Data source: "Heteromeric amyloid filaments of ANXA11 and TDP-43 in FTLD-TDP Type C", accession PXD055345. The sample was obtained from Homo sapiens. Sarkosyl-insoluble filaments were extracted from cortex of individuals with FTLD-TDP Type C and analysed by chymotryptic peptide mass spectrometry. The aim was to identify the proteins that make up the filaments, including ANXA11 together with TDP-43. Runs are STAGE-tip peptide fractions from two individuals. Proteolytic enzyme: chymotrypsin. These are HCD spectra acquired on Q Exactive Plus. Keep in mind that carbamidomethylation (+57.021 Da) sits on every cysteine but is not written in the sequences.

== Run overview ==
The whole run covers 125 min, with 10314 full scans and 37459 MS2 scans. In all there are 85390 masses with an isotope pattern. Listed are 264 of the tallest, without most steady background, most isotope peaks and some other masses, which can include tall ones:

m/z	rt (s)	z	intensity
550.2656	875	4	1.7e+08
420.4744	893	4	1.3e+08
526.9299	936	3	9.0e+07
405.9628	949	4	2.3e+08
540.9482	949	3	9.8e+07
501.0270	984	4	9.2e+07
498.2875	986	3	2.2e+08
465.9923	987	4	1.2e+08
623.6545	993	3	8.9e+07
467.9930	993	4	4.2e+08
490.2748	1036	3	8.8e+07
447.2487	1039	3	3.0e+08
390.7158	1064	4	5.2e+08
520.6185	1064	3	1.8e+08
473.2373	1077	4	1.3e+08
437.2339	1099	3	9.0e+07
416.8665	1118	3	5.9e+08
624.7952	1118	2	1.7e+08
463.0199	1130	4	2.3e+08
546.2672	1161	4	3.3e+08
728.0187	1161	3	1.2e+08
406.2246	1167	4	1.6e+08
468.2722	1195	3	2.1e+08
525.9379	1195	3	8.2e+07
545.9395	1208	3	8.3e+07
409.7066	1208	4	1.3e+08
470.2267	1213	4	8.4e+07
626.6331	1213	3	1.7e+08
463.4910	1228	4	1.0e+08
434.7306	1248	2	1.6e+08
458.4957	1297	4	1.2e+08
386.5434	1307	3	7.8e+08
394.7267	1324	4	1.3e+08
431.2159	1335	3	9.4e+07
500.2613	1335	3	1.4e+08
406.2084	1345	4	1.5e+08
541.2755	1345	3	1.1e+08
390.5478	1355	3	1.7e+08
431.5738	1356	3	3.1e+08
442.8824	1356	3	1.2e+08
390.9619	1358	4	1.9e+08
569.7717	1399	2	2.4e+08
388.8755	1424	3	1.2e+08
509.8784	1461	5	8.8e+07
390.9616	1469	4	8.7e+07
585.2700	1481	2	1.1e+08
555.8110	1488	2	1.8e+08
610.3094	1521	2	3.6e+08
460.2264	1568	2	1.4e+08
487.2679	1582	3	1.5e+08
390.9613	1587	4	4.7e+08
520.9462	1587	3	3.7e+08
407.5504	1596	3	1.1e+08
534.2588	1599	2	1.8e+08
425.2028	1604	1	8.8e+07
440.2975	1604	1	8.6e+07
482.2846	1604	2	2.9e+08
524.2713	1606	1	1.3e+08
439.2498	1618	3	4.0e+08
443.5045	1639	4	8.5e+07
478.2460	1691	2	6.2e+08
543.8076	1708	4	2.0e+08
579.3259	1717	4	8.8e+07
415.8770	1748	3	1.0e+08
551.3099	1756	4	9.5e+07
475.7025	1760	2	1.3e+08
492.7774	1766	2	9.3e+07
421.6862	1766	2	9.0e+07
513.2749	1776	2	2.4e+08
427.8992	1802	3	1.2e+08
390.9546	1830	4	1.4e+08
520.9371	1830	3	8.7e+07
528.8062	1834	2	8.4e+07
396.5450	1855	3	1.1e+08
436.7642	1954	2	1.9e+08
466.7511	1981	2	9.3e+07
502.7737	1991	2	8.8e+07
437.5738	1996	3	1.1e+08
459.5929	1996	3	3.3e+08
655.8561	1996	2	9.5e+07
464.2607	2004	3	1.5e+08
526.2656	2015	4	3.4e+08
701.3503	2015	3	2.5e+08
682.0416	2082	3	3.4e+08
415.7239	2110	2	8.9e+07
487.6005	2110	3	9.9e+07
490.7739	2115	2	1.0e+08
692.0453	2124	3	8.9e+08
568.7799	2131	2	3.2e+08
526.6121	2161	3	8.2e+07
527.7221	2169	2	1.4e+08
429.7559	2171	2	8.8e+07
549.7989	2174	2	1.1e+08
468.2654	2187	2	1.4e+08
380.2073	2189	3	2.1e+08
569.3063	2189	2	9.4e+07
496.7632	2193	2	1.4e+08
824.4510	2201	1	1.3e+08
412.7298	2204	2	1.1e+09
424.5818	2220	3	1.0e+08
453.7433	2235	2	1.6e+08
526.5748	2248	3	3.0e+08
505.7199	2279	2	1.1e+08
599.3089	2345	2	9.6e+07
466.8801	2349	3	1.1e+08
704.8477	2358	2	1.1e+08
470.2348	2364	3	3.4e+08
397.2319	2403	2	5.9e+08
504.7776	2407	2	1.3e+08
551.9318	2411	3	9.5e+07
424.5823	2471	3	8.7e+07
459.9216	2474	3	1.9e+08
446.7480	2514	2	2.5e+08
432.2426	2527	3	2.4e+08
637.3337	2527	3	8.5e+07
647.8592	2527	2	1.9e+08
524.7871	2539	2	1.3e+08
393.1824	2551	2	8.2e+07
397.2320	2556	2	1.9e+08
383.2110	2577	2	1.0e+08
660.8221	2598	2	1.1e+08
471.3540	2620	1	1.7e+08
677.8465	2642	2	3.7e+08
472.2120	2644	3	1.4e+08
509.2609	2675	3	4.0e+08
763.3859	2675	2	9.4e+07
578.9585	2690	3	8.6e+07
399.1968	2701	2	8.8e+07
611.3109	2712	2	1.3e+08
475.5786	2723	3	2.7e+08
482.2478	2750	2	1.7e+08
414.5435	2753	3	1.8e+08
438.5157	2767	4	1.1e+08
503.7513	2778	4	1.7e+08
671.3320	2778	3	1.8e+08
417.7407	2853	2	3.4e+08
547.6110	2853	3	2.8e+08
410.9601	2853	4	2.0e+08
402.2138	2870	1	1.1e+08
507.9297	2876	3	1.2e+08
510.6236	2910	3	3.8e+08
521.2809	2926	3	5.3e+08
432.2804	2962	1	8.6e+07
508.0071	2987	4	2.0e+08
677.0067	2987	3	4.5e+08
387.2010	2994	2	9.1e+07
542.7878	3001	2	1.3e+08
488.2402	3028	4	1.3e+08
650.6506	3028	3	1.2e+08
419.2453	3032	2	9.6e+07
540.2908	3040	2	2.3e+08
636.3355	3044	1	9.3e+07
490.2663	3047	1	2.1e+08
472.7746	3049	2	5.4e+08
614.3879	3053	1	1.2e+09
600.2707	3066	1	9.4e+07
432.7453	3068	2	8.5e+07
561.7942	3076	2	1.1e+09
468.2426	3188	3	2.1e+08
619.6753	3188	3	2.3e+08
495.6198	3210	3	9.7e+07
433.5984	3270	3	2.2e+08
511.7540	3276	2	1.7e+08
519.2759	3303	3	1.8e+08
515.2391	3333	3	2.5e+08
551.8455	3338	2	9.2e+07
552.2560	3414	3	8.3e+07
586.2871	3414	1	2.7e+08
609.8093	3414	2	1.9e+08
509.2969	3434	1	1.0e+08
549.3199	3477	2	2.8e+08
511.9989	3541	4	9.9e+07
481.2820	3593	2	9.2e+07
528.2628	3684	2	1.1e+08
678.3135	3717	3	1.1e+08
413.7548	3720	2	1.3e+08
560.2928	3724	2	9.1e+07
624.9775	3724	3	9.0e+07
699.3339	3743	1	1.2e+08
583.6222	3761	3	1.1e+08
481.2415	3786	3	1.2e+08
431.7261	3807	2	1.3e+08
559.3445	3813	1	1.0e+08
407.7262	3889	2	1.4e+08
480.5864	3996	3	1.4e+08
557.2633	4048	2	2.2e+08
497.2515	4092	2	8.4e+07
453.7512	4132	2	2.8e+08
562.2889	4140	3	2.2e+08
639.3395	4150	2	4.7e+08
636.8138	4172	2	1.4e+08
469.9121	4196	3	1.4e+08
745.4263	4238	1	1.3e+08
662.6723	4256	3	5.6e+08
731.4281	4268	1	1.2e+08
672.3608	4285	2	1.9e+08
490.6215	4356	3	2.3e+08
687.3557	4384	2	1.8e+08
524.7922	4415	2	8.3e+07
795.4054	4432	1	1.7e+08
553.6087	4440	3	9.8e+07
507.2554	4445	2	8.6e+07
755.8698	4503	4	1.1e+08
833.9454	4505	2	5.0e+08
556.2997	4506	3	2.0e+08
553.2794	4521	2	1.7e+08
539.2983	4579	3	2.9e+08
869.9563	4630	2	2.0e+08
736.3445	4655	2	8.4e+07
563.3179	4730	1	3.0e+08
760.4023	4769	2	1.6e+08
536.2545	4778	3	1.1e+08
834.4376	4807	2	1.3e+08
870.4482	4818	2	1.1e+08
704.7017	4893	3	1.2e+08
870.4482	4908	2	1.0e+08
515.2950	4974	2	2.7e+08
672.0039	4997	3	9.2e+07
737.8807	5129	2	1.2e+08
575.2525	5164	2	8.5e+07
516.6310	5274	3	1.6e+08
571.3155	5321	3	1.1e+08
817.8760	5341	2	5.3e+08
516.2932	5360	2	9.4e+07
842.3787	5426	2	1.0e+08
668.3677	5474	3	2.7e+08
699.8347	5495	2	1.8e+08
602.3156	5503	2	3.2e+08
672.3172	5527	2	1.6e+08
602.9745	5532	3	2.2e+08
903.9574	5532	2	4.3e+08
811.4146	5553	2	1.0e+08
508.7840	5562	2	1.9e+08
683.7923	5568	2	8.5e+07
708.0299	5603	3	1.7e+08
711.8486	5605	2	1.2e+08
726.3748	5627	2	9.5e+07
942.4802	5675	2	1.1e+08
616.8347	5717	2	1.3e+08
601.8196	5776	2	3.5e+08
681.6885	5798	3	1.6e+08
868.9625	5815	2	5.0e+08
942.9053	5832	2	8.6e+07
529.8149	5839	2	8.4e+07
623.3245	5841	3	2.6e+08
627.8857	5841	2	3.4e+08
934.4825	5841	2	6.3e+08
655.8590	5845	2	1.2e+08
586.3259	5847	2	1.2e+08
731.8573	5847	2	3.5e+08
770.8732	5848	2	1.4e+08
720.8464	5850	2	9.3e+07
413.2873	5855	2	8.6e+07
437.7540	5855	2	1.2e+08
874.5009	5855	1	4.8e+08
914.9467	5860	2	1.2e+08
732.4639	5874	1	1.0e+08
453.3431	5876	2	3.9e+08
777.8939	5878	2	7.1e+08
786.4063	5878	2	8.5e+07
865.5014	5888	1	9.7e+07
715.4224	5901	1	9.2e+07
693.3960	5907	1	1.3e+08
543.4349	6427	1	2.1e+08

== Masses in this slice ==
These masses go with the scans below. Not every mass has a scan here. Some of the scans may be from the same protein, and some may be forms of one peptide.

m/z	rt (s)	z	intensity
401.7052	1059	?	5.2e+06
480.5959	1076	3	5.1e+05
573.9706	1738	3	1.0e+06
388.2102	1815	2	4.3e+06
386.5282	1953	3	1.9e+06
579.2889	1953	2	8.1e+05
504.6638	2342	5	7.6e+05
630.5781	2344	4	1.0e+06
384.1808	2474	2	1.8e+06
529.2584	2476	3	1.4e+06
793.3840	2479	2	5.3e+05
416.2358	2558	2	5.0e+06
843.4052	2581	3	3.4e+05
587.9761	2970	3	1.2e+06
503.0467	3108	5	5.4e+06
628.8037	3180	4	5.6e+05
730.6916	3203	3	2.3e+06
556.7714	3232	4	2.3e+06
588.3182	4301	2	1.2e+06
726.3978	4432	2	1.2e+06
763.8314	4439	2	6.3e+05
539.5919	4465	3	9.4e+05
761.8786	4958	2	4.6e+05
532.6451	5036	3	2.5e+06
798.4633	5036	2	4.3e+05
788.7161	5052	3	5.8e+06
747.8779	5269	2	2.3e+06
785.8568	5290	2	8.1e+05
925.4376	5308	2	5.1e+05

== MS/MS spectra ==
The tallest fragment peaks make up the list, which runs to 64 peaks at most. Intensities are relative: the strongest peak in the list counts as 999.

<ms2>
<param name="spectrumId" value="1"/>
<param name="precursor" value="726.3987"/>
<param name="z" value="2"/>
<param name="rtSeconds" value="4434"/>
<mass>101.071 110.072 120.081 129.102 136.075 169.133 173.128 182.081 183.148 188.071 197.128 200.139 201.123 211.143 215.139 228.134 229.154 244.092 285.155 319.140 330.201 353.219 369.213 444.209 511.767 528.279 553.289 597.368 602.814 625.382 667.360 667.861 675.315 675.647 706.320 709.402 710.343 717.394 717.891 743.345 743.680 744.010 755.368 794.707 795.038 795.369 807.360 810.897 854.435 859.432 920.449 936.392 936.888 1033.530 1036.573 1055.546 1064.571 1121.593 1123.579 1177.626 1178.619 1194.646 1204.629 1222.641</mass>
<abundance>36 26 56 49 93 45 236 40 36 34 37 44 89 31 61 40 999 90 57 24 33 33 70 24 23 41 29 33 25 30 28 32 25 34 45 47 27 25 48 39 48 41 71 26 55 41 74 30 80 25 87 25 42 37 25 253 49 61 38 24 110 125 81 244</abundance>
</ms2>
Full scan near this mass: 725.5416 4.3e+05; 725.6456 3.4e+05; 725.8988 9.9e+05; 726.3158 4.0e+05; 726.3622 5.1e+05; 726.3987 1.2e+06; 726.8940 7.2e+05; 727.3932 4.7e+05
Sequences that fit:
1. VPEGTRDVPLGTPL via the M+1 peak	high, 90%
Source protein: Dihydrolipoyllysine-residue acetyltransferase component of pyruvate dehydrogenase complex, mitochondrial (DLAT, P10515)
Explained peaks: 229.154 y_2, 1222.641 b_12, 1194.646 a_12, 1204.629 b_12-H2O, 854.435 b_8, 755.368 b_7, 369.213 y_4-H2O, 1121.593 b_11, 1064.571 b_10, 169.133 a_2, 197.128 b_2, 330.201 y_3, 667.861 y_13-H2O(2+) M+1, 211.143 y_2-H2O, 667.360 y_13-H2O(2+), 1036.573 a_10, 602.814 b_12-H2O(2+)

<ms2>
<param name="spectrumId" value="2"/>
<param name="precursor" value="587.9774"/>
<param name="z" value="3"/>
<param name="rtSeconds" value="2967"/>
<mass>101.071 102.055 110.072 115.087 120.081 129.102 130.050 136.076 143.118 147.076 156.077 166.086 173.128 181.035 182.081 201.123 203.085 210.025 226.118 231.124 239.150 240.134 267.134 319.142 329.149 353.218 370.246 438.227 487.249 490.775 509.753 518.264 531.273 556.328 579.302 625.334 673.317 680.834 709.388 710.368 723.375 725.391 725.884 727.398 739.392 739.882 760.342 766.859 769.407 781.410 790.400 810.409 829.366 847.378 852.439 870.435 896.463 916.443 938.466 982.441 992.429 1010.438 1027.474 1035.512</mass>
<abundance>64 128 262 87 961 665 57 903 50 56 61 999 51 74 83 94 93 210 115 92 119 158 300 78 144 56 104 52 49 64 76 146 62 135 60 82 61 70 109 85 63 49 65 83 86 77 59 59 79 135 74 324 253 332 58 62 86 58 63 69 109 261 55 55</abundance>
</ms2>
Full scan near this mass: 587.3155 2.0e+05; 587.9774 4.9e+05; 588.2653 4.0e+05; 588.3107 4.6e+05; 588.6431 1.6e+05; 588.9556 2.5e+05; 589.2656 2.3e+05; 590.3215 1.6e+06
Sequences that fit:
1. QKIVEEPQSNRSVTF	very high, 99%
Source protein: Serine/threonine-protein kinase OSR1 (OXSR1, O95747)
Explained peaks: 166.086 y_1, 120.081 b_2-H2O(2+), 810.409 y_7, 267.134 y_2, 240.134 b_2-NH3, 518.264 y_9(2+), 102.055 imm(E), 239.150 b_2-H2O, 226.118 internal PQ, 709.388 b_6-H2O, 370.246 b_3, 201.123 internal VT, 739.392 b_13-H2O(2+), 710.368 b_6-NH3, 727.398 b_6, 739.882 b_13-NH3(2+), 509.753 y_9-NH3(2+), 790.400 b_14-NH3(2+), 101.071 a_1, 723.375 y_6, 938.466 y_8, 353.218 b_3-NH3, 1035.512 y_9, 173.128 internal VT-CO

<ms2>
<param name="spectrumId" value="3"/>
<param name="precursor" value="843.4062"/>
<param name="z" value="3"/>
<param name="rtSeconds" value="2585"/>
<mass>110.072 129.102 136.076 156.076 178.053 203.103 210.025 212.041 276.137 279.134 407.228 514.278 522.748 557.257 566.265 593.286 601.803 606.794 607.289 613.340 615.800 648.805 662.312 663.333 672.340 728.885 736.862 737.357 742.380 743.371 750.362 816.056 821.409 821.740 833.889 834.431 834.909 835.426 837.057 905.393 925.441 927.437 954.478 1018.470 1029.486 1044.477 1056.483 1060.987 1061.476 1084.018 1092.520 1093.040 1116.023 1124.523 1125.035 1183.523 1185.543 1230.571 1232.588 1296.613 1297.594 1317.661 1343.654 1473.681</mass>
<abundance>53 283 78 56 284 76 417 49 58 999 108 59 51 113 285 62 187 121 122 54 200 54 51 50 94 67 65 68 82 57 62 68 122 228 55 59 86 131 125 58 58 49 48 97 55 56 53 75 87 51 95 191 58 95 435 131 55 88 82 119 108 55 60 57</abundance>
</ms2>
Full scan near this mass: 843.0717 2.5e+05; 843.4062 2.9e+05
Sequences that fit:
1. KNRDVEMGNSVIEENEM(ox)KKPY via the M+2 peak	very high, 99%
Source protein: Excitatory amino acid transporter 1 (SLC1A3, P43003)
Explained peaks: 279.134 y_2, 566.265 b_10(2+), 615.800 b_11(2+), 1183.523 y_9, 837.057 parent-NH3(3+), 607.289 b_11-NH3(2+), 606.794 b_11-H2O(2+), 1296.613 y_10, 557.257 b_10-H2O(2+), 407.228 y_3, 1124.523 b_19(2+), 672.340 b_12(2+), 1230.571 b_11, 742.380 b_6, 136.076 imm(Y), 737.357 b_13(2+) M+1, 736.862 b_13(2+), 1343.654 b_12, 514.278 b_4, 1116.023 b_19-NH3(2+), 925.441 y_7, 276.137 internal M(ox)K, 1044.477 b_9, 648.805 y_10(2+), 613.340 b_5, 522.748 b_9(2+), 663.333 b_12-H2O(2+)

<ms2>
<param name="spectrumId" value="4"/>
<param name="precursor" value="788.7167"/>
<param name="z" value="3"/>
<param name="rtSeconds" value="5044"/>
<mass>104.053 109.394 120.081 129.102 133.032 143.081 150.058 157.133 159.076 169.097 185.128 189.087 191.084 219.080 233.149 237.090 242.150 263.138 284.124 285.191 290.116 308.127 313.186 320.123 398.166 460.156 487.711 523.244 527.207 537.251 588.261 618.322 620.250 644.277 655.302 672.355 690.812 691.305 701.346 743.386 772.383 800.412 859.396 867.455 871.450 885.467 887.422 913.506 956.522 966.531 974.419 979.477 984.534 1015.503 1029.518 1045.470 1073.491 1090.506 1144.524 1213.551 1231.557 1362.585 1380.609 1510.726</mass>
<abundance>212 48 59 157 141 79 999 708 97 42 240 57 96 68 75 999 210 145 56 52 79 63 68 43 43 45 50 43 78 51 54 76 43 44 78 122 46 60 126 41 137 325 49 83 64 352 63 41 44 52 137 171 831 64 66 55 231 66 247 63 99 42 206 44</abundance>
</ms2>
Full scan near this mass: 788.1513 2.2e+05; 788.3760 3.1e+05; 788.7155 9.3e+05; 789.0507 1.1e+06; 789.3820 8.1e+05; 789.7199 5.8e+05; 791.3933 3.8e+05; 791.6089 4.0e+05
Sequences that fit:
1. AIGASEDKLVPADNEKGFDVASM	very high, 99%
Source protein: Dihydrolipoyllysine-residue acetyltransferase component of pyruvate dehydrogenase complex, mitochondrial (DLAT, P10515)
Explained peaks: 150.058 y_1, 237.090 y_2, 984.534 b_10, 157.133 a_2, 885.467 b_9, 185.128 b_2, 104.053 imm(M), 242.150 b_3, 1380.609 y_13, 979.477 b_19(2+), 772.383 b_8, 159.076 internal AS, 867.455 b_9-H2O, 290.116 y_3-H2O, 655.302 internal PADNEK, 527.207 internal PADNE, 313.186 b_4, 219.080 y_2-H2O, 1090.506 y_21(2+), 308.127 y_3, 120.081 imm(F), 284.124 internal PAD, 966.531 b_10-H2O, 285.191 a_4, 690.812 y_13(2+), 1510.726 b_15, 398.166 internal PADN, 320.123 internal GFD, 169.097 internal PA, 1362.585 y_13-H2O

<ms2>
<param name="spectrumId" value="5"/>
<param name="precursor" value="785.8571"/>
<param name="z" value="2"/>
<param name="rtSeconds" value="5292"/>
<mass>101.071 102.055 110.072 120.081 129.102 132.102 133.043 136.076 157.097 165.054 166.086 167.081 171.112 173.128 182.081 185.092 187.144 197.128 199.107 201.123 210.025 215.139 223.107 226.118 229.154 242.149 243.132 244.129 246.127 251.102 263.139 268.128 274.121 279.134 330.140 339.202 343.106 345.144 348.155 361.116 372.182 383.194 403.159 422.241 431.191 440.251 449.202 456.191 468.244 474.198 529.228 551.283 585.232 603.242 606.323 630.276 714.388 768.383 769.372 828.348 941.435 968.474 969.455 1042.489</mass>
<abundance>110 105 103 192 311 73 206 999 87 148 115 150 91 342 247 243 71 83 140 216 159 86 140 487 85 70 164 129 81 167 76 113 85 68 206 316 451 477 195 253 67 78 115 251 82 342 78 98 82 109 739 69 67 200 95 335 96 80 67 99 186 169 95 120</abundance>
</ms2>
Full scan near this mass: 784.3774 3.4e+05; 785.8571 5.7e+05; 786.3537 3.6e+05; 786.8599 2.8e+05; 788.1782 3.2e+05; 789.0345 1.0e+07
Sequences that fit:
1. EACLEPQITPSYY	very high, 99%
Source protein: Translocon-associated protein subunit delta (SSR4, P51571)
Explained peaks: 136.076 imm(Y), 529.228 y_4, 226.118 internal PQ, 345.144 y_2, 343.106 b_3-H2O, 440.251 internal PQIT, 630.276 y_5, 339.202 internal PQI, 361.116 b_3, 182.081 y_1, 185.092 internal PS, 133.043 imm(C(cam)), 603.242 b_5, 348.155 internal PSY, 941.435 b_8, 968.474 y_8, 251.102 internal SY, 243.132 internal LE, 167.081 internal PS-H2O, 223.107 internal SY-CO, 199.107 internal TP, 1042.489 b_9, 101.071 imm(Q), 474.198 b_4, 102.055 a_1, 828.348 b_7, 456.191 b_4-H2O, 171.112 internal TP-CO, 157.097 internal PS-CO, 215.139 internal IT, 274.121 internal CL, 197.128 internal IT-H2O, 468.244 internal LEPQ, 246.127 internal CL-CO, 449.202 internal TPSY, 187.144 internal IT-CO, 242.149 internal QI, 585.232 b_5-H2O

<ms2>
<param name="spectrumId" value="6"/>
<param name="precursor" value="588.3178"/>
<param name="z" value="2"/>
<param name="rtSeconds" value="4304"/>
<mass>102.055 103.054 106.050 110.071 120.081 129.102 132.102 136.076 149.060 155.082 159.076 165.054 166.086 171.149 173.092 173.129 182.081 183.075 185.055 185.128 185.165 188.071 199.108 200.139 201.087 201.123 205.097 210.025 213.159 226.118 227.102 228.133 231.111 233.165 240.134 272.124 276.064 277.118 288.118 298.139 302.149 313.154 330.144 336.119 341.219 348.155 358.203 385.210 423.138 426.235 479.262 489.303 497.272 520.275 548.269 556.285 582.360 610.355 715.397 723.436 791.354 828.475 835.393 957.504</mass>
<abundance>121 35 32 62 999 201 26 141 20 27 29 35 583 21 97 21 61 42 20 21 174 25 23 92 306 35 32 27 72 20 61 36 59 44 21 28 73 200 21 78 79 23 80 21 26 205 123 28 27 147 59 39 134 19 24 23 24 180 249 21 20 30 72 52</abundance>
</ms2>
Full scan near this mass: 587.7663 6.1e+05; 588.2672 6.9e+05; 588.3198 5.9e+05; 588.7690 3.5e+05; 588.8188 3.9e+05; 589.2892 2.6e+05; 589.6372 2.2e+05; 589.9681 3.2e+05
Sequences that fit:
1. EAFLPEAKAIS	very high, 99%
Source protein: Sorting nexin-1 (SNX1, Q13596)
Explained peaks: 120.081 imm(F), 201.087 b_2, 715.397 y_7, 348.155 b_3, 610.355 internal PEAKAI, 426.235 internal PEAK, 497.272 internal PEAKA, 358.203 y_7(2+), 102.055 a_1, 173.092 a_2, 200.139 internal AK, 330.144 b_3-H2O, 298.139 internal PEA, 227.102 internal PE, 957.504 b_9, 183.075 b_2-H2O, 489.303 y_5, 201.123 y_2-H2O, 106.050 y_1, 828.475 y_8, 199.108 internal PE-CO, 185.128 internal AI

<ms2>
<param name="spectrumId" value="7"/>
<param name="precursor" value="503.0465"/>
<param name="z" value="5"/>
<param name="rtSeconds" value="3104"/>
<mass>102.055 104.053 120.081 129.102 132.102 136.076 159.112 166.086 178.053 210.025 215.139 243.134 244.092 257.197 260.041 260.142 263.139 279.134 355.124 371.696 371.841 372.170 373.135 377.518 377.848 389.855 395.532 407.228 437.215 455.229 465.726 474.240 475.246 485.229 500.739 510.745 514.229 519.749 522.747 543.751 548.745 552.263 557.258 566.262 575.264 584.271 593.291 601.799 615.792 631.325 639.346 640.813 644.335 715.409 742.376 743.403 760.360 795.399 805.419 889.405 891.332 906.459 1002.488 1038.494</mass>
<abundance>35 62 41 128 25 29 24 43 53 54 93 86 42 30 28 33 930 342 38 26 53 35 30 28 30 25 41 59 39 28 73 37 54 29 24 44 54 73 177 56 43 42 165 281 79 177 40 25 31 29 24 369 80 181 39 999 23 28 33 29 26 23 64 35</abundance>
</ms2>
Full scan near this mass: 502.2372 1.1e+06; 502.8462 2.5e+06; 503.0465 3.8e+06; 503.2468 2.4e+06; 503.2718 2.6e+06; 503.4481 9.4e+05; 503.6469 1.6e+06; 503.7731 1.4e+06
Sequences that fit:
1. KNRDVEMGNSVIEENEMKKPY via the M+1 peak	very high, 99%
Source protein: Excitatory amino acid transporter 1 (SLC1A3, P43003)
Explained peaks: 640.813 y_10(2+), 279.134 y_2, 566.262 b_10(2+), 522.747 b_9(2+), 584.271 y_9(2+), 557.258 b_10-H2O(2+), 575.264 y_9-H2O(2+), 465.726 b_8(2+), 519.749 y_8(2+), 104.053 imm(M), 407.228 y_3, 514.229 b_9-NH3(2+), 510.745 y_8-H2O(2+), 437.215 b_7(2+), 742.376 b_6, 355.124 internal EEN-H2O, 1038.494 y_8, 102.055 imm(E), 615.792 b_11(2+), 373.135 internal EEN, 377.848 b_10(3+), 136.076 imm(Y), 795.399 y_6, 455.229 y_7(2+), 371.696 b_6(2+)

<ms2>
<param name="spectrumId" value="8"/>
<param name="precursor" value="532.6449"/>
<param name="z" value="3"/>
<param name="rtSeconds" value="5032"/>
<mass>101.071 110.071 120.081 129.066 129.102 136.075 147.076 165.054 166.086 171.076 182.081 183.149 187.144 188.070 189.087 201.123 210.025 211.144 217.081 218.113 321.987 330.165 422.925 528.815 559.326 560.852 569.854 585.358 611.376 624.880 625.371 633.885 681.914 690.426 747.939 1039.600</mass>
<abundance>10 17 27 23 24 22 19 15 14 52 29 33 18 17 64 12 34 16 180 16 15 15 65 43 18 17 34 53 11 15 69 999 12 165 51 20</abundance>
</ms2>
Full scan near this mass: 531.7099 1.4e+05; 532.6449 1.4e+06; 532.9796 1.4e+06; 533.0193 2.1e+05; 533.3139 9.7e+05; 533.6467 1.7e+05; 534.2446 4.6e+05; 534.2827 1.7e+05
Sequences that fit:
1. TDIPISNIRRVIAQ	very high, 99%
Source protein: Dihydrolipoyllysine-residue acetyltransferase component of pyruvate dehydrogenase complex, mitochondrial (DLAT, P10515)
Explained peaks: 633.885 y_11(2+), 217.081 b_2, 690.426 y_12(2+), 625.371 y_11-NH3(2+), 422.925 y_11(3+), 189.087 a_2, 585.358 y_10(2+), 747.939 y_13(2+), 528.815 y_9(2+), 183.149 internal IP-CO, 129.066 y_1-H2O, 1039.600 y_9-NH3, 147.076 y_1, 211.144 internal IP, 218.113 y_2, 330.165 b_3, 624.880 y_11-H2O(2+), 201.123 internal IS, 681.914 y_12-NH3(2+), 101.071 imm(Q)

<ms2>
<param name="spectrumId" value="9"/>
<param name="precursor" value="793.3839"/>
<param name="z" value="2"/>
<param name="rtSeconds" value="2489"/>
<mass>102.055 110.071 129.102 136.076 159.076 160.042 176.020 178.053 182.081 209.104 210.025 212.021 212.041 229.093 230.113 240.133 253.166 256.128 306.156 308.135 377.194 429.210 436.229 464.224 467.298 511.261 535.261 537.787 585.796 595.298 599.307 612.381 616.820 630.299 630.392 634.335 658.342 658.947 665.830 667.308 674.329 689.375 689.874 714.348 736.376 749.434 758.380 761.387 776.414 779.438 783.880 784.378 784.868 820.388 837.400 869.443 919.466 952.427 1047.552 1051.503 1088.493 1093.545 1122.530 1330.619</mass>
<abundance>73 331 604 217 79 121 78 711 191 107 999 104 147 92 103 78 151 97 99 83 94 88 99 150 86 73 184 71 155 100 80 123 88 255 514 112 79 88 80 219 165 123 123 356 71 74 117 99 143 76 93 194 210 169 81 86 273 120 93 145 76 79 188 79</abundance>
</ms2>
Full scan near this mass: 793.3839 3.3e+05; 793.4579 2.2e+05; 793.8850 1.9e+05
Sequences that fit:
1. ASPAHAVDAVKNADGY	very high, 99%
Source protein: Eukaryotic translation initiation factor 3 subunit B (EIF3B, P55884)
Explained peaks: 714.348 y_14(2+), 110.071 imm(H), 919.466 b_10, 630.299 y_12(2+), 667.308 y_6, 136.076 imm(Y), 784.868 parent-NH3(2+), 784.378 parent-H2O(2+), 182.081 y_1, 1122.530 y_11, 535.261 b_6, 820.388 b_9, 674.329 b_14(2+), 464.224 b_5, 1051.503 y_10, 952.427 y_9, 634.335 b_7, 436.229 a_5, 306.156 internal PAH, 256.128 b_3, 377.194 internal PAHA, 1047.552 b_11, 616.820 b_13(2+), 429.210 internal KNAD, 837.400 y_8, 665.830 y_13(2+), 159.076 b_2, 1330.619 y_13

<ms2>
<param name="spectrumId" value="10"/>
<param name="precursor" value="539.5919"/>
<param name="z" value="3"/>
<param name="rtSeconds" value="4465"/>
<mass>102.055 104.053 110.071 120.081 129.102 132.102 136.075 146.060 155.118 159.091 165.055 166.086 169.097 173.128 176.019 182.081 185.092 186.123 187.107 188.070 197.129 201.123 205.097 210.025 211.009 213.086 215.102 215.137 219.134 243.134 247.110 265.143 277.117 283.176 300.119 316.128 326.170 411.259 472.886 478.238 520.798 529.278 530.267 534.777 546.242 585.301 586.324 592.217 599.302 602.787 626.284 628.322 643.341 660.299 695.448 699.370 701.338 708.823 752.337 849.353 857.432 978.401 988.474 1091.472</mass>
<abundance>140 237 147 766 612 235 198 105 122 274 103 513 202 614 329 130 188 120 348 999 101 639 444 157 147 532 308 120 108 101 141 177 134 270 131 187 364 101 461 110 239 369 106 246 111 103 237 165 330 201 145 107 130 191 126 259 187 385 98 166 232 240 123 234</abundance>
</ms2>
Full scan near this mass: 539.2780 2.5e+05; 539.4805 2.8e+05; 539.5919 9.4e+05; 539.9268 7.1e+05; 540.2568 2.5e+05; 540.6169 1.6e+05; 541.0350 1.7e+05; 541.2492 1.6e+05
Sequences that fit:
1. LSPDILEEKHCEF	very high, 99%
Source protein: Atlastin-3 (ATL3, Q6DD88)
Explained peaks: 120.081 imm(F), 201.123 b_2, 173.128 a_2, 166.086 y_1, 472.886 y_11(3+), 708.823 y_11(2+), 326.170 internal PDI, 978.401 y_7, 1091.472 y_8, 602.787 y_9(2+), 660.299 y_10(2+), 849.353 y_6, 592.217 y_4, 110.071 imm(H), 102.055 imm(E), 277.117 y_2-H2O, 300.119 internal SPD, 546.242 y_8(2+), 752.337 y_12(2+)

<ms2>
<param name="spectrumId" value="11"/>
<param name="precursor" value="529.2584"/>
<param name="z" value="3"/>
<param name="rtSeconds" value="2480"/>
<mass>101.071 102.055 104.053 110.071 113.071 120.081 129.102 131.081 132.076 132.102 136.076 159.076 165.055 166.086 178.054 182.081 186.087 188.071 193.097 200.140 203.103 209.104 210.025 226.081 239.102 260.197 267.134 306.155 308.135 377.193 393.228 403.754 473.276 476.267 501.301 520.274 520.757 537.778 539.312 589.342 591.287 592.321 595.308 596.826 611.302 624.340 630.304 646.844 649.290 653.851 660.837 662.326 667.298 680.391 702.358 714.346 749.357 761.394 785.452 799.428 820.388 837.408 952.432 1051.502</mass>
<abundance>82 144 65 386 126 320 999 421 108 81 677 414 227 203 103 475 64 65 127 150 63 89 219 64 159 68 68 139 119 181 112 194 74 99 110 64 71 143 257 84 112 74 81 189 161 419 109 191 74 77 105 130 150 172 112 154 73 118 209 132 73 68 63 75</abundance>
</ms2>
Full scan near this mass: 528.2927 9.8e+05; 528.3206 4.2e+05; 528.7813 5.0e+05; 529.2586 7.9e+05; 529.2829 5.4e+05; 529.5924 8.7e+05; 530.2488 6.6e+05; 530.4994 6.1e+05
Same neutral mass as scan 9, in a different charge state and at about the same time. Recurring here: scan 9's b_9, y_1, y_6, y_8, y_9, y_10, y_12(2+) and y_14(2+).
Sequences that fit:
1. ASPAHAVDAVKNADGY	very high, 99%
Source protein: Eukaryotic translation initiation factor 3 subunit B (EIF3B, P55884)
Explained peaks: 136.076 imm(Y), 182.081 y_1, 131.081 a_2, 159.076 b_2, 110.071 imm(H), 377.193 internal PAHA, 239.102 y_2, 714.346 y_14(2+), 667.298 y_6, 306.155 internal PAH, 591.287 internal PAHAVD, 630.304 y_12(2+), 1051.502 y_10, 649.290 y_6-H2O, 820.388 b_9, 749.357 b_8, 837.408 y_8, 952.432 y_9

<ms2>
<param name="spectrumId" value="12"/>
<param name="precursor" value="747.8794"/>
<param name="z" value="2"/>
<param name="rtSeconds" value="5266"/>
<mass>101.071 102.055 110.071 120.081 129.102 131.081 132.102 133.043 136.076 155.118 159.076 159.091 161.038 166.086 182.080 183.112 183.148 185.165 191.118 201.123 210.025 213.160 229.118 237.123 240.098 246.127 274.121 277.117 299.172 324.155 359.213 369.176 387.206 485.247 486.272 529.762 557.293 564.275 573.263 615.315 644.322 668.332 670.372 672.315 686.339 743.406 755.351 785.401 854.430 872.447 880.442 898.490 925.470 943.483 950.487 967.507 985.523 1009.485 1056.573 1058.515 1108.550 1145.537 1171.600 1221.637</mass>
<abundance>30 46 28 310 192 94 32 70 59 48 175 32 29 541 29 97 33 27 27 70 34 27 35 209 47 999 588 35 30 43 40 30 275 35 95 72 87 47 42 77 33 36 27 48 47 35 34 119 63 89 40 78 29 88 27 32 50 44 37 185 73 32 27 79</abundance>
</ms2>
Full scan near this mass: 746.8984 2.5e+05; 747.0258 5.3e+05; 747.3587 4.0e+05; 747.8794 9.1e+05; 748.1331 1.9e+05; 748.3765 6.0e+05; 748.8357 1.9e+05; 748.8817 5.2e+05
Sequences that fit:
1. CIIVEKEADISAF	very high, 99%
Source protein: Dihydrolipoyllysine-residue acetyltransferase component of pyruvate dehydrogenase complex, mitochondrial (DLAT, P10515)
Explained peaks: 246.127 a_2, 274.121 b_2, 166.086 y_1, 120.081 imm(F), 387.206 b_3, 237.123 y_2, 1058.515 b_9, 159.076 internal SA, 183.112 internal IS-H2O, 486.272 b_4, 131.081 internal SA-CO, 872.447 b_7, 943.483 b_8, 1221.637 y_11, 615.315 b_5, 1108.550 y_10, 529.762 b_9(2+), 133.043 a_1, 201.123 internal IS, 102.055 imm(E), 1009.485 y_9, 324.155 y_3, 359.213 a_3, 880.442 y_8, 229.118 internal VE, 743.406 b_6, 925.470 b_8-H2O, 213.160 internal IV, 185.165 internal IV-CO, 1171.600 b_10

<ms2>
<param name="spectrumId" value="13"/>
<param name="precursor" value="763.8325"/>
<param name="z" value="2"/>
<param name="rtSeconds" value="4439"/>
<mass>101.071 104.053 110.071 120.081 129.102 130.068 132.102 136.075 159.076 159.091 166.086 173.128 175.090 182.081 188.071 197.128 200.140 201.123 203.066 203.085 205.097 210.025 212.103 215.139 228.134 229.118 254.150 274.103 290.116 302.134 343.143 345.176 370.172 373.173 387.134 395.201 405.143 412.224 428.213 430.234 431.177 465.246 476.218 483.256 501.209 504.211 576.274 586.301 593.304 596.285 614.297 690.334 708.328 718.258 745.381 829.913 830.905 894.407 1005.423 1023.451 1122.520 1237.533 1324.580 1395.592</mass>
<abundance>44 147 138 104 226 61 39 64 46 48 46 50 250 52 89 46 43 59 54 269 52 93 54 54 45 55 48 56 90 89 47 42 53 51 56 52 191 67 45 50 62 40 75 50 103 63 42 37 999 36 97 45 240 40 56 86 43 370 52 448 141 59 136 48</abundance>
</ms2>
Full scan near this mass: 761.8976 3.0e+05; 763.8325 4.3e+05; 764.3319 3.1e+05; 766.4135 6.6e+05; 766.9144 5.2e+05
Sequences that fit:
1. MASDVEWDPTGRY	very high, 99%
Source protein: Eukaryotic translation initiation factor 3 subunit B (EIF3B, P55884)
Explained peaks: 593.304 y_5, 1023.451 y_8, 894.407 y_7, 203.085 b_2, 175.090 a_2, 708.328 y_6, 405.143 b_4, 104.053 imm(M), 1122.520 y_9, 1324.580 y_11, 290.116 b_3, 302.134 internal SDV, 476.218 a_5, 136.075 imm(Y), 504.211 b_5, 431.177 internal SDVE, 1237.533 y_10, 201.123 internal VE-CO, 274.103 internal ASD, 387.134 b_4-H2O, 229.118 internal VE, 203.066 internal SD, 182.081 y_1, 395.201 y_3, 373.173 internal ASDV, 159.091 imm(W), 159.076 internal AS, 576.274 y_5-NH3

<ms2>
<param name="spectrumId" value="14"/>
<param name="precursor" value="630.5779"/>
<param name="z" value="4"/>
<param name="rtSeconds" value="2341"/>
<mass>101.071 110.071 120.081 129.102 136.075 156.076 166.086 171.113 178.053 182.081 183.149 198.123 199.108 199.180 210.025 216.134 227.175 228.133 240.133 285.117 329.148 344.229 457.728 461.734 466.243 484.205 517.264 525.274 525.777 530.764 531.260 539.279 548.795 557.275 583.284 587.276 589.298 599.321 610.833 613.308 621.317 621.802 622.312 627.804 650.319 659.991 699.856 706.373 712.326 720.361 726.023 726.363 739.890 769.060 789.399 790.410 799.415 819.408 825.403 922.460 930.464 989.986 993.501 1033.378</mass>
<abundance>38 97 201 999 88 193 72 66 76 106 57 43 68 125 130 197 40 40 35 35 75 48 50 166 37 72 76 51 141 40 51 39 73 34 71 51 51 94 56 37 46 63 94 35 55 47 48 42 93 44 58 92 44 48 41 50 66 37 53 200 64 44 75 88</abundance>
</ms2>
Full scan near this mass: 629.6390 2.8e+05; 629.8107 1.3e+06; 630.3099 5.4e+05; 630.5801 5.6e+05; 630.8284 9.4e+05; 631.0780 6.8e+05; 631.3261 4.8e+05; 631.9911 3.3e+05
Sequences that fit:
1. SKKPTPDKCAADVKAPLEVAQEH	very high, 99%
Source protein: Pyridoxal phosphate homeostasis protein (PLPBP, O94903)
Explained peaks: 922.460 y_8, 216.134 b_2, 156.076 y_1, 461.734 y_8(2+), 110.071 imm(H), 712.326 y_6, 726.363 y_20(3+) M+1, 993.501 y_9, 583.284 y_5, 199.108 b_2-NH3, 799.415 b_15(2+), 726.023 y_20(3+), 610.833 y_11(2+), 650.319 b_12(2+), 825.403 y_7, 589.298 y_16(3+), 790.410 b_15-H2O(2+), 344.229 b_3, 699.856 b_13(2+), 659.991 y_18(3+), 198.123 b_2-H2O, 539.279 internal PTPDK, 101.071 imm(Q), 819.408 y_15(2+), 285.117 y_2

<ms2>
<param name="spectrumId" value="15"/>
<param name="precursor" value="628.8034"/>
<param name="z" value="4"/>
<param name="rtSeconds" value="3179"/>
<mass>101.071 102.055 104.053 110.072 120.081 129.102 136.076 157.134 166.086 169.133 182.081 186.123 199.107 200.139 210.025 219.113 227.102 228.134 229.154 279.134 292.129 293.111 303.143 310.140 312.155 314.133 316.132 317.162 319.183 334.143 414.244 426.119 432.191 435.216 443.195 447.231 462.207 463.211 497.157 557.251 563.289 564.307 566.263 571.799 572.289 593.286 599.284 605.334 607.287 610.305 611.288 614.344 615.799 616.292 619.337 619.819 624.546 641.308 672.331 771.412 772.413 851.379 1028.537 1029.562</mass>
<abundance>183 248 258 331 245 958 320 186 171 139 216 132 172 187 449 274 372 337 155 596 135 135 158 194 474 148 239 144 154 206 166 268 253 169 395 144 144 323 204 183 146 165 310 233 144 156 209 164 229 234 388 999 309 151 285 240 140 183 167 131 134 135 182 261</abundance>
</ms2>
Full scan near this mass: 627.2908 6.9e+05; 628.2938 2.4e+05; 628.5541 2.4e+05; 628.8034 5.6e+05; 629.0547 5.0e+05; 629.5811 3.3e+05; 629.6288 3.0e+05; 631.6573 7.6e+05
Sequences that fit:
1. KNRDVEMGNSVIEEN(deam)EMKKPY via the M+1 peak	moderate, 80%
2. KNRDVEMGNSVIEENEMKKPY via the M+2 peak	very low, 5%
A deamidated peptide is hard to tell from a heavier isotope of the unmodified one.
Source protein: Excitatory amino acid transporter 1 (SLC1A3, P43003)
Explained peaks under the best match: 279.134 y_2, 136.076 imm(Y), 566.263 b_10(2+), 615.799 b_11(2+), 104.053 imm(M), 102.055 imm(E), 607.287 b_11-NH3(2+), 182.081 y_1, 641.308 y_10(2+)

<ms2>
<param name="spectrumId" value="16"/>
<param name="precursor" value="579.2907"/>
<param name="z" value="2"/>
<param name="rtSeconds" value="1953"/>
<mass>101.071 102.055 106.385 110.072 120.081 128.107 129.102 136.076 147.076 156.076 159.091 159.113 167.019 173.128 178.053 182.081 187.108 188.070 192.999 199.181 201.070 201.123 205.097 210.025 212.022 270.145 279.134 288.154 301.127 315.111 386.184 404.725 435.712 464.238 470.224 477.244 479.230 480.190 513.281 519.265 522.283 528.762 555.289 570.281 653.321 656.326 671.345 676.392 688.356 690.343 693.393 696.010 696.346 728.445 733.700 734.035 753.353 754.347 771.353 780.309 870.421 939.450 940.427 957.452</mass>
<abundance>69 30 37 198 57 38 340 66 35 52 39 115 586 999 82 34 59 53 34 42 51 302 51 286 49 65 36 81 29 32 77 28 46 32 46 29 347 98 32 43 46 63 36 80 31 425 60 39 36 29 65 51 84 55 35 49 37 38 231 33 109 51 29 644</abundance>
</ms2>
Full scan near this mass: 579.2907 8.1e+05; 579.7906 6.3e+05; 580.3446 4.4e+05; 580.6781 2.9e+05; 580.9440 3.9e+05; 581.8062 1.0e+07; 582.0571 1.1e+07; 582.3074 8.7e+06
Sequences that fit:
1. TVSVDHRGTW	very high, 99%
Source protein: Translocon-associated protein subunit delta (SSR4, P51571)
Explained peaks: 173.128 a_2, 957.452 y_8, 656.326 y_5, 479.230 y_8(2+), 201.123 b_2, 771.353 y_6, 110.072 imm(H), 159.113 internal VS-CO, 870.421 y_7, 288.154 b_3, 570.281 parent-H2O(2+), 386.184 y_6(2+), 270.145 b_3-H2O, 528.762 y_9(2+), 187.108 internal VS, 939.450 y_8-H2O, 205.097 y_1, 470.224 y_8-H2O(2+), 435.712 y_7(2+), 519.265 y_4, 159.091 imm(W), 477.244 b_9(2+), 940.427 y_8-NH3

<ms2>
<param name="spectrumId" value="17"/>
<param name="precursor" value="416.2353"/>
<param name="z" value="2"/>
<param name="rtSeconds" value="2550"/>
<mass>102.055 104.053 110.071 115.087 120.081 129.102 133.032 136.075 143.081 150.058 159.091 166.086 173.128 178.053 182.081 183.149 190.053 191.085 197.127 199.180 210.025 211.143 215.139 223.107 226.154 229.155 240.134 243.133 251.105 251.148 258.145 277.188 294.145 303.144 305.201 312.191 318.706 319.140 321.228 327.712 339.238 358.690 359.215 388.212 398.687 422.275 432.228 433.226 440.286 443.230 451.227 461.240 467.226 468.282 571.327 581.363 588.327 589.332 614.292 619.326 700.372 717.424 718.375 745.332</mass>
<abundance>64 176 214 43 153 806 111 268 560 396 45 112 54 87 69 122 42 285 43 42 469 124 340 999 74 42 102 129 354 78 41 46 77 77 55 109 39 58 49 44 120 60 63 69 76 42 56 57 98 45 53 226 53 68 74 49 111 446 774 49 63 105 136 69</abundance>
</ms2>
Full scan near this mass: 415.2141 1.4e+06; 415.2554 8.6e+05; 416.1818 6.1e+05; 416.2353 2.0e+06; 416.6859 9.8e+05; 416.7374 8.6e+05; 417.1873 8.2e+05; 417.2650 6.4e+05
Sequences that fit:
1. LEKPITM	high, 85%
2. LPKIETM	very low, 15%
More than one sequence is compatible with the scan.
Source protein: Dihydrolipoyllysine-residue acetyltransferase component of pyruvate dehydrogenase complex, mitochondrial (DLAT, P10515)
Explained peaks under the best match: 589.332 y_5, 150.058 y_1, 251.105 y_2, 215.139 a_2, 461.240 y_4, 104.053 imm(M), 718.375 y_6, 243.133 b_2, 339.238 internal KPI, 312.191 internal PIT, 440.286 a_4, 571.327 y_5-H2O, 468.282 b_4, 102.055 imm(E), 700.372 y_6-H2O, 581.363 b_5, 443.230 y_4-H2O

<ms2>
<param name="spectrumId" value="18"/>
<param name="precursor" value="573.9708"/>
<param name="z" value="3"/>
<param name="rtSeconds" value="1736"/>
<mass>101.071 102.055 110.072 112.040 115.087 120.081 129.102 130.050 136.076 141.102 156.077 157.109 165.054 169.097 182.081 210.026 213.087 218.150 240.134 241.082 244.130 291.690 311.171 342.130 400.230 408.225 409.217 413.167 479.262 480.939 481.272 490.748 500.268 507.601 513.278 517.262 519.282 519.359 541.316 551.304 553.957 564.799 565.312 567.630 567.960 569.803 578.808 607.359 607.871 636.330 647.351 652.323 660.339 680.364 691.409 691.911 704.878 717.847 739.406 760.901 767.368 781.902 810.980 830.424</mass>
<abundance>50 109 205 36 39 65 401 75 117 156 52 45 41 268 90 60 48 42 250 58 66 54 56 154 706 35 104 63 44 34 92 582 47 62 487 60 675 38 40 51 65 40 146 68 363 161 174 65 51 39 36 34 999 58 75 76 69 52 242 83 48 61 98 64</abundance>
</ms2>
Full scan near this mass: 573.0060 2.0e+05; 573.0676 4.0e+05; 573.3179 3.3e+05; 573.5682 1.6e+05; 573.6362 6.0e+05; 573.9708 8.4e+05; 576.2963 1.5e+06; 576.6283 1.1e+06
Sequences that fit:
1. RKDPLEGRVGRASDY via the M+1 peak	high, 90%
Source protein: Malectin (MLEC, Q14165)
Explained peaks: 660.339 y_12(2+), 400.230 b_3, 490.748 y_9(2+), 567.960 parent-NH3(3+), 739.406 b_6, 136.076 imm(Y), 102.055 imm(E), 182.081 y_1, 760.901 b_14-NH3(2+), 567.630 parent-H2O(3+), 781.902 y_14(2+), 717.847 y_13(2+), 767.368 y_7

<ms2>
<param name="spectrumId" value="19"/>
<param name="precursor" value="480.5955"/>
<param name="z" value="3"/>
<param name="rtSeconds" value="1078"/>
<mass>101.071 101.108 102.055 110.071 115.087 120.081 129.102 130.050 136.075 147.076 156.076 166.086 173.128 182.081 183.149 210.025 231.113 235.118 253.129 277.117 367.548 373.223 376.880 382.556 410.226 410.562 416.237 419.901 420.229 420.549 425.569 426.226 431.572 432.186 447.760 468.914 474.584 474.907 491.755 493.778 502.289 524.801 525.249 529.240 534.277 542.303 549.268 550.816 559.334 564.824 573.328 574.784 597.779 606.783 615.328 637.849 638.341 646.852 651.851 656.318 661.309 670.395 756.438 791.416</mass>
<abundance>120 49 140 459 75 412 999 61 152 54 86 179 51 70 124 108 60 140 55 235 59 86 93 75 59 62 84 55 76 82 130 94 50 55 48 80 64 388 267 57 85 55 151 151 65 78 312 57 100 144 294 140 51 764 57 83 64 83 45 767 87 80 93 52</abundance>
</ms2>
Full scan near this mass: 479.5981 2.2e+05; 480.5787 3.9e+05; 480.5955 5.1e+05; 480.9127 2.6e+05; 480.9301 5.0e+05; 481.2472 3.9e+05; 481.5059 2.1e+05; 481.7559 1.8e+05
Sequences that fit:
1. KAREGKLQPHEF	very high, 99%
Source protein: Dihydrolipoyllysine-residue acetyltransferase component of pyruvate dehydrogenase complex, mitochondrial (DLAT, P10515)
Explained peaks: 110.071 imm(H), 120.081 imm(F), 573.328 b_10(2+), 277.117 y_2-H2O, 166.086 y_1, 529.240 y_4, 102.055 imm(E), 101.071 imm(Q), 637.849 b_11(2+), 670.395 b_6, 542.303 b_5, 432.186 y_3, 101.108 a_1, 447.760 b_8-NH3(2+)

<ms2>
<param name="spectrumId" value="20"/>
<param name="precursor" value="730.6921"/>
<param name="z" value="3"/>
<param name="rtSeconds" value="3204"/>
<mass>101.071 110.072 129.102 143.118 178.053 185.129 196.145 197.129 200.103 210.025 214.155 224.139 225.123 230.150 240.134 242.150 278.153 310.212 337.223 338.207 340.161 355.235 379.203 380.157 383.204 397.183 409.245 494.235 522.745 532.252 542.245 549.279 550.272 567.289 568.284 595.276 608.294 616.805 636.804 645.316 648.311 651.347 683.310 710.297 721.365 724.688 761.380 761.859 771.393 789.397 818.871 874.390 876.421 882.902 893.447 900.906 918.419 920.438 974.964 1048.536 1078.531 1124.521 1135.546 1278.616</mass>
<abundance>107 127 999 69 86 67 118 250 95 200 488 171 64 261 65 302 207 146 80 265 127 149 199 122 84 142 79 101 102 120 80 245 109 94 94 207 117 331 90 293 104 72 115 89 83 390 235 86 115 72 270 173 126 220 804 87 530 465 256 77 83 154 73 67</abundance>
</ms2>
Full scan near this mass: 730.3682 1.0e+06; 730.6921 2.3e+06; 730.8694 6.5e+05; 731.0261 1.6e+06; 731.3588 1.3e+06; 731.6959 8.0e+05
Sequences that fit:
1. QLIAQDNETEKPIDSETKM	very high, 99%
Source protein: Excitatory amino acid transporter 1 (SLC1A3, P43003)
Explained peaks: 918.419 y_16(2+), 214.155 a_2, 920.438 y_8, 724.688 parent-H2O(3+), 242.150 b_2, 818.871 y_14(2+), 338.207 b_3-NH3, 230.150 internal TK, 974.964 y_17(2+), 882.902 y_15(2+), 278.153 y_2, 595.276 y_5, 379.203 y_3, 874.390 y_15-NH3(2+), 224.139 b_2-H2O, 1124.521 b_10-H2O, 355.235 b_3, 101.071 a_1, 200.103 internal AQ, 710.297 y_6, 542.245 internal PIDSE, 337.223 b_3-H2O, 409.245 b_4-NH3, 1048.536 y_9, 789.397 b_14-H2O(2+), 651.347 b_6-H2O, 185.129 internal IA, 1278.616 y_11, 225.123 b_2-NH3

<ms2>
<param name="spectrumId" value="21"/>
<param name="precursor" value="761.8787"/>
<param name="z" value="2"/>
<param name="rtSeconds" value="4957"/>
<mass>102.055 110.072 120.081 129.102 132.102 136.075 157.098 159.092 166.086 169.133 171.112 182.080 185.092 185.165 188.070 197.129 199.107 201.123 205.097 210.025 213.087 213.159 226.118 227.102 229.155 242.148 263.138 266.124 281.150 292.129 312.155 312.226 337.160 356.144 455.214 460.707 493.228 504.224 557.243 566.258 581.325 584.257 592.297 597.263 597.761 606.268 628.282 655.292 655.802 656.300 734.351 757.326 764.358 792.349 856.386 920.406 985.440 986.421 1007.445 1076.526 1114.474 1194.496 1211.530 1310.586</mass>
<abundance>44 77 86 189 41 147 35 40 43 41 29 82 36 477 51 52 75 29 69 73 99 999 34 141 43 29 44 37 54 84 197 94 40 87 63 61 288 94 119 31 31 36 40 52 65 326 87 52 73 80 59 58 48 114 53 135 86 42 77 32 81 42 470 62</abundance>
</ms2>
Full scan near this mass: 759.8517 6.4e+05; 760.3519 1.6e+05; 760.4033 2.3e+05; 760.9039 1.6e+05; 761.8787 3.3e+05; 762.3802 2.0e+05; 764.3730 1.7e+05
Sequences that fit:
1. LVVPEEVEAHQSW	very high, 99%
Source protein: Josephin-1 (JOSD1, Q15040)
Explained peaks: 213.159 b_2, 185.165 a_2, 1211.530 y_10, 606.268 y_10(2+), 493.228 y_8(2+), 227.102 internal PE, 557.243 y_4, 312.226 b_3, 356.144 internal PEE, 628.282 y_5, 985.440 y_8, 292.129 y_2, 1114.474 y_9, 656.300 y_11(2+) M+1, 110.072 imm(H), 199.107 internal PE-CO, 655.802 y_11(2+), 205.097 y_1, 597.761 y_10-NH3(2+), 455.214 internal VPEE, 1310.586 y_11, 757.326 y_6, 856.386 y_7, 597.263 y_10-H2O(2+), 197.129 internal VP, 655.292 internal PEEVEA, 102.055 imm(E), 1194.496 y_10-NH3, 169.133 internal VP-CO, 159.092 imm(W), 337.160 internal AHQ, 266.124 internal HQ, 584.257 internal PEEVE

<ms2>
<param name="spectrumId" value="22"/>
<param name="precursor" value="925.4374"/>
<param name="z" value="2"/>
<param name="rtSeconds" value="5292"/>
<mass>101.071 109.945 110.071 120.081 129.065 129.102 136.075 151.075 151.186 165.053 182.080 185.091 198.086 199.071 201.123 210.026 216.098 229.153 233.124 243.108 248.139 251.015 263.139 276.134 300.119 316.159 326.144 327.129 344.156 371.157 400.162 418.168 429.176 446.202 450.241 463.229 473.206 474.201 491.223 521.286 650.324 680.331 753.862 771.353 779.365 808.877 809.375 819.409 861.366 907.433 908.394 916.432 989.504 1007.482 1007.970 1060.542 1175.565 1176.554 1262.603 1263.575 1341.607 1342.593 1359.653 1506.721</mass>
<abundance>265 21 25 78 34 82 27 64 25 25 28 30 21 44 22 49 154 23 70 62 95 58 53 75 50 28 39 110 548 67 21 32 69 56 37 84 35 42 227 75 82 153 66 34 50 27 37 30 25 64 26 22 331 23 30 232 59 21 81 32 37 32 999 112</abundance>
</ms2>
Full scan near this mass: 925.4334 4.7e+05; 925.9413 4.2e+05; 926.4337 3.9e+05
Sequences that fit:
1. TNQFPSDAPLEEARQF	very high, 99%
Source protein: UBX domain-containing protein 4 (UBXN4, Q92575)
Explained peaks: 1359.653 y_12, 344.156 b_3, 989.504 y_8, 101.071 imm(Q), 1060.542 y_9, 491.223 b_4, 216.098 b_2, 680.331 y_12(2+), 1506.721 y_13, 327.129 b_3-NH3, 463.229 a_4, 650.324 y_5, 1262.603 y_11, 120.081 imm(F), 276.134 y_2-H2O, 521.286 y_4, 371.157 internal PSDA, 753.862 y_13(2+), 243.108 internal NQ, 1175.565 y_10, 300.119 internal PSD, 779.365 y_6, 199.071 b_2-NH3, 474.201 b_4-NH3, 326.144 b_3-H2O, 809.375 y_14-NH3(2+), 450.241 y_3, 185.091 internal PS, 316.159 a_3, 861.366 b_8, 916.432 parent-H2O(2+), 198.086 b_2-H2O

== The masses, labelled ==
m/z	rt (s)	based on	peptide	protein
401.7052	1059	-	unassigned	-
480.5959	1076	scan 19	KAREGKLQPHEF	DLAT
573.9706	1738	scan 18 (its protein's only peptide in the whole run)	RKDPLEGRVGRASDY via the M+1 peak	MLEC (rests on one peptide)
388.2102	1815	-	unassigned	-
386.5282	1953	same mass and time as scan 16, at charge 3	TVSVDHRGTW	SSR4
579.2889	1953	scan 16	TVSVDHRGTW	SSR4
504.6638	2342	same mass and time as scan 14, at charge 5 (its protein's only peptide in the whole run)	SKKPTPDKCAADVKAPLEVAQEH	PLPBP (rests on one peptide)
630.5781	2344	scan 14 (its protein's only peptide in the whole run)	SKKPTPDKCAADVKAPLEVAQEH	PLPBP (rests on one peptide)
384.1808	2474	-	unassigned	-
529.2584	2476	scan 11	ASPAHAVDAVKNADGY	EIF3B
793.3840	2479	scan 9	ASPAHAVDAVKNADGY	EIF3B
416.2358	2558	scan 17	LEKPITM	DLAT
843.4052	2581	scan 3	KNRDVEMGNSVIEENEM(ox)KKPY via the M+2 peak	SLC1A3
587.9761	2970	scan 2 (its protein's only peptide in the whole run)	QKIVEEPQSNRSVTF	OXSR1 (rests on one peptide)
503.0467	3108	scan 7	KNRDVEMGNSVIEENEMKKPY via the M+1 peak	SLC1A3
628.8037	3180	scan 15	KNRDVEMGNSVIEEN(deam)EMKKPY via the M+1 peak (uncertain)	SLC1A3
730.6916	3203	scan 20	QLIAQDNETEKPIDSETKM	SLC1A3
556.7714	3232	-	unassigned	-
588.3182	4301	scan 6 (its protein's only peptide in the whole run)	EAFLPEAKAIS	SNX1 (rests on one peptide)
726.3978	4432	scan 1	VPEGTRDVPLGTPL via the M+1 peak	DLAT
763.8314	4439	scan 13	MASDVEWDPTGRY	EIF3B
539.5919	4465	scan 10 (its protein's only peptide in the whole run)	LSPDILEEKHCEF	ATL3 (rests on one peptide)
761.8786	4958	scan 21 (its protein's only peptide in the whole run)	LVVPEEVEAHQSW	JOSD1 (rests on one peptide)
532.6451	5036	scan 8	TDIPISNIRRVIAQ	DLAT
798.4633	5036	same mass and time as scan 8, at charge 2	TDIPISNIRRVIAQ	DLAT
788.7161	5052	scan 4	AIGASEDKLVPADNEKGFDVASM	DLAT
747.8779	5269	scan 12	CIIVEKEADISAF	DLAT
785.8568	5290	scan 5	EACLEPQITPSYY	SSR4
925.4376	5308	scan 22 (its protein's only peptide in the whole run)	TNQFPSDAPLEEARQF	UBXN4 (rests on one peptide)

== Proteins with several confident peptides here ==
- Scans 1, 4, 8, 12, 17 and 19: 6 peptides of Dihydrolipoyllysine-residue acetyltransferase component of pyruvate dehydrogenase complex, mitochondrial (DLAT, P10515). These scans cover residues 277-303, 421-434, 547-558, 589-611 and 639-645 of its 647 residues.
- Scans 3, 7, 15 and 20: 2 peptides of Excitatory amino acid transporter 1 (SLC1A3, P43003). These scans cover residues 503-542 of its 542 residues.
- Scans 5 and 16: 2 peptides of Translocon-associated protein subunit delta (SSR4, P51571). These scans cover residues 24-36 and 133-142 of its 173 residues.
- Scans 9, 11 and 13: 2 peptides of Eukaryotic translation initiation factor 3 subunit B (EIF3B, P55884). These scans cover residues 238-253 and 653-665 of its 814 residues.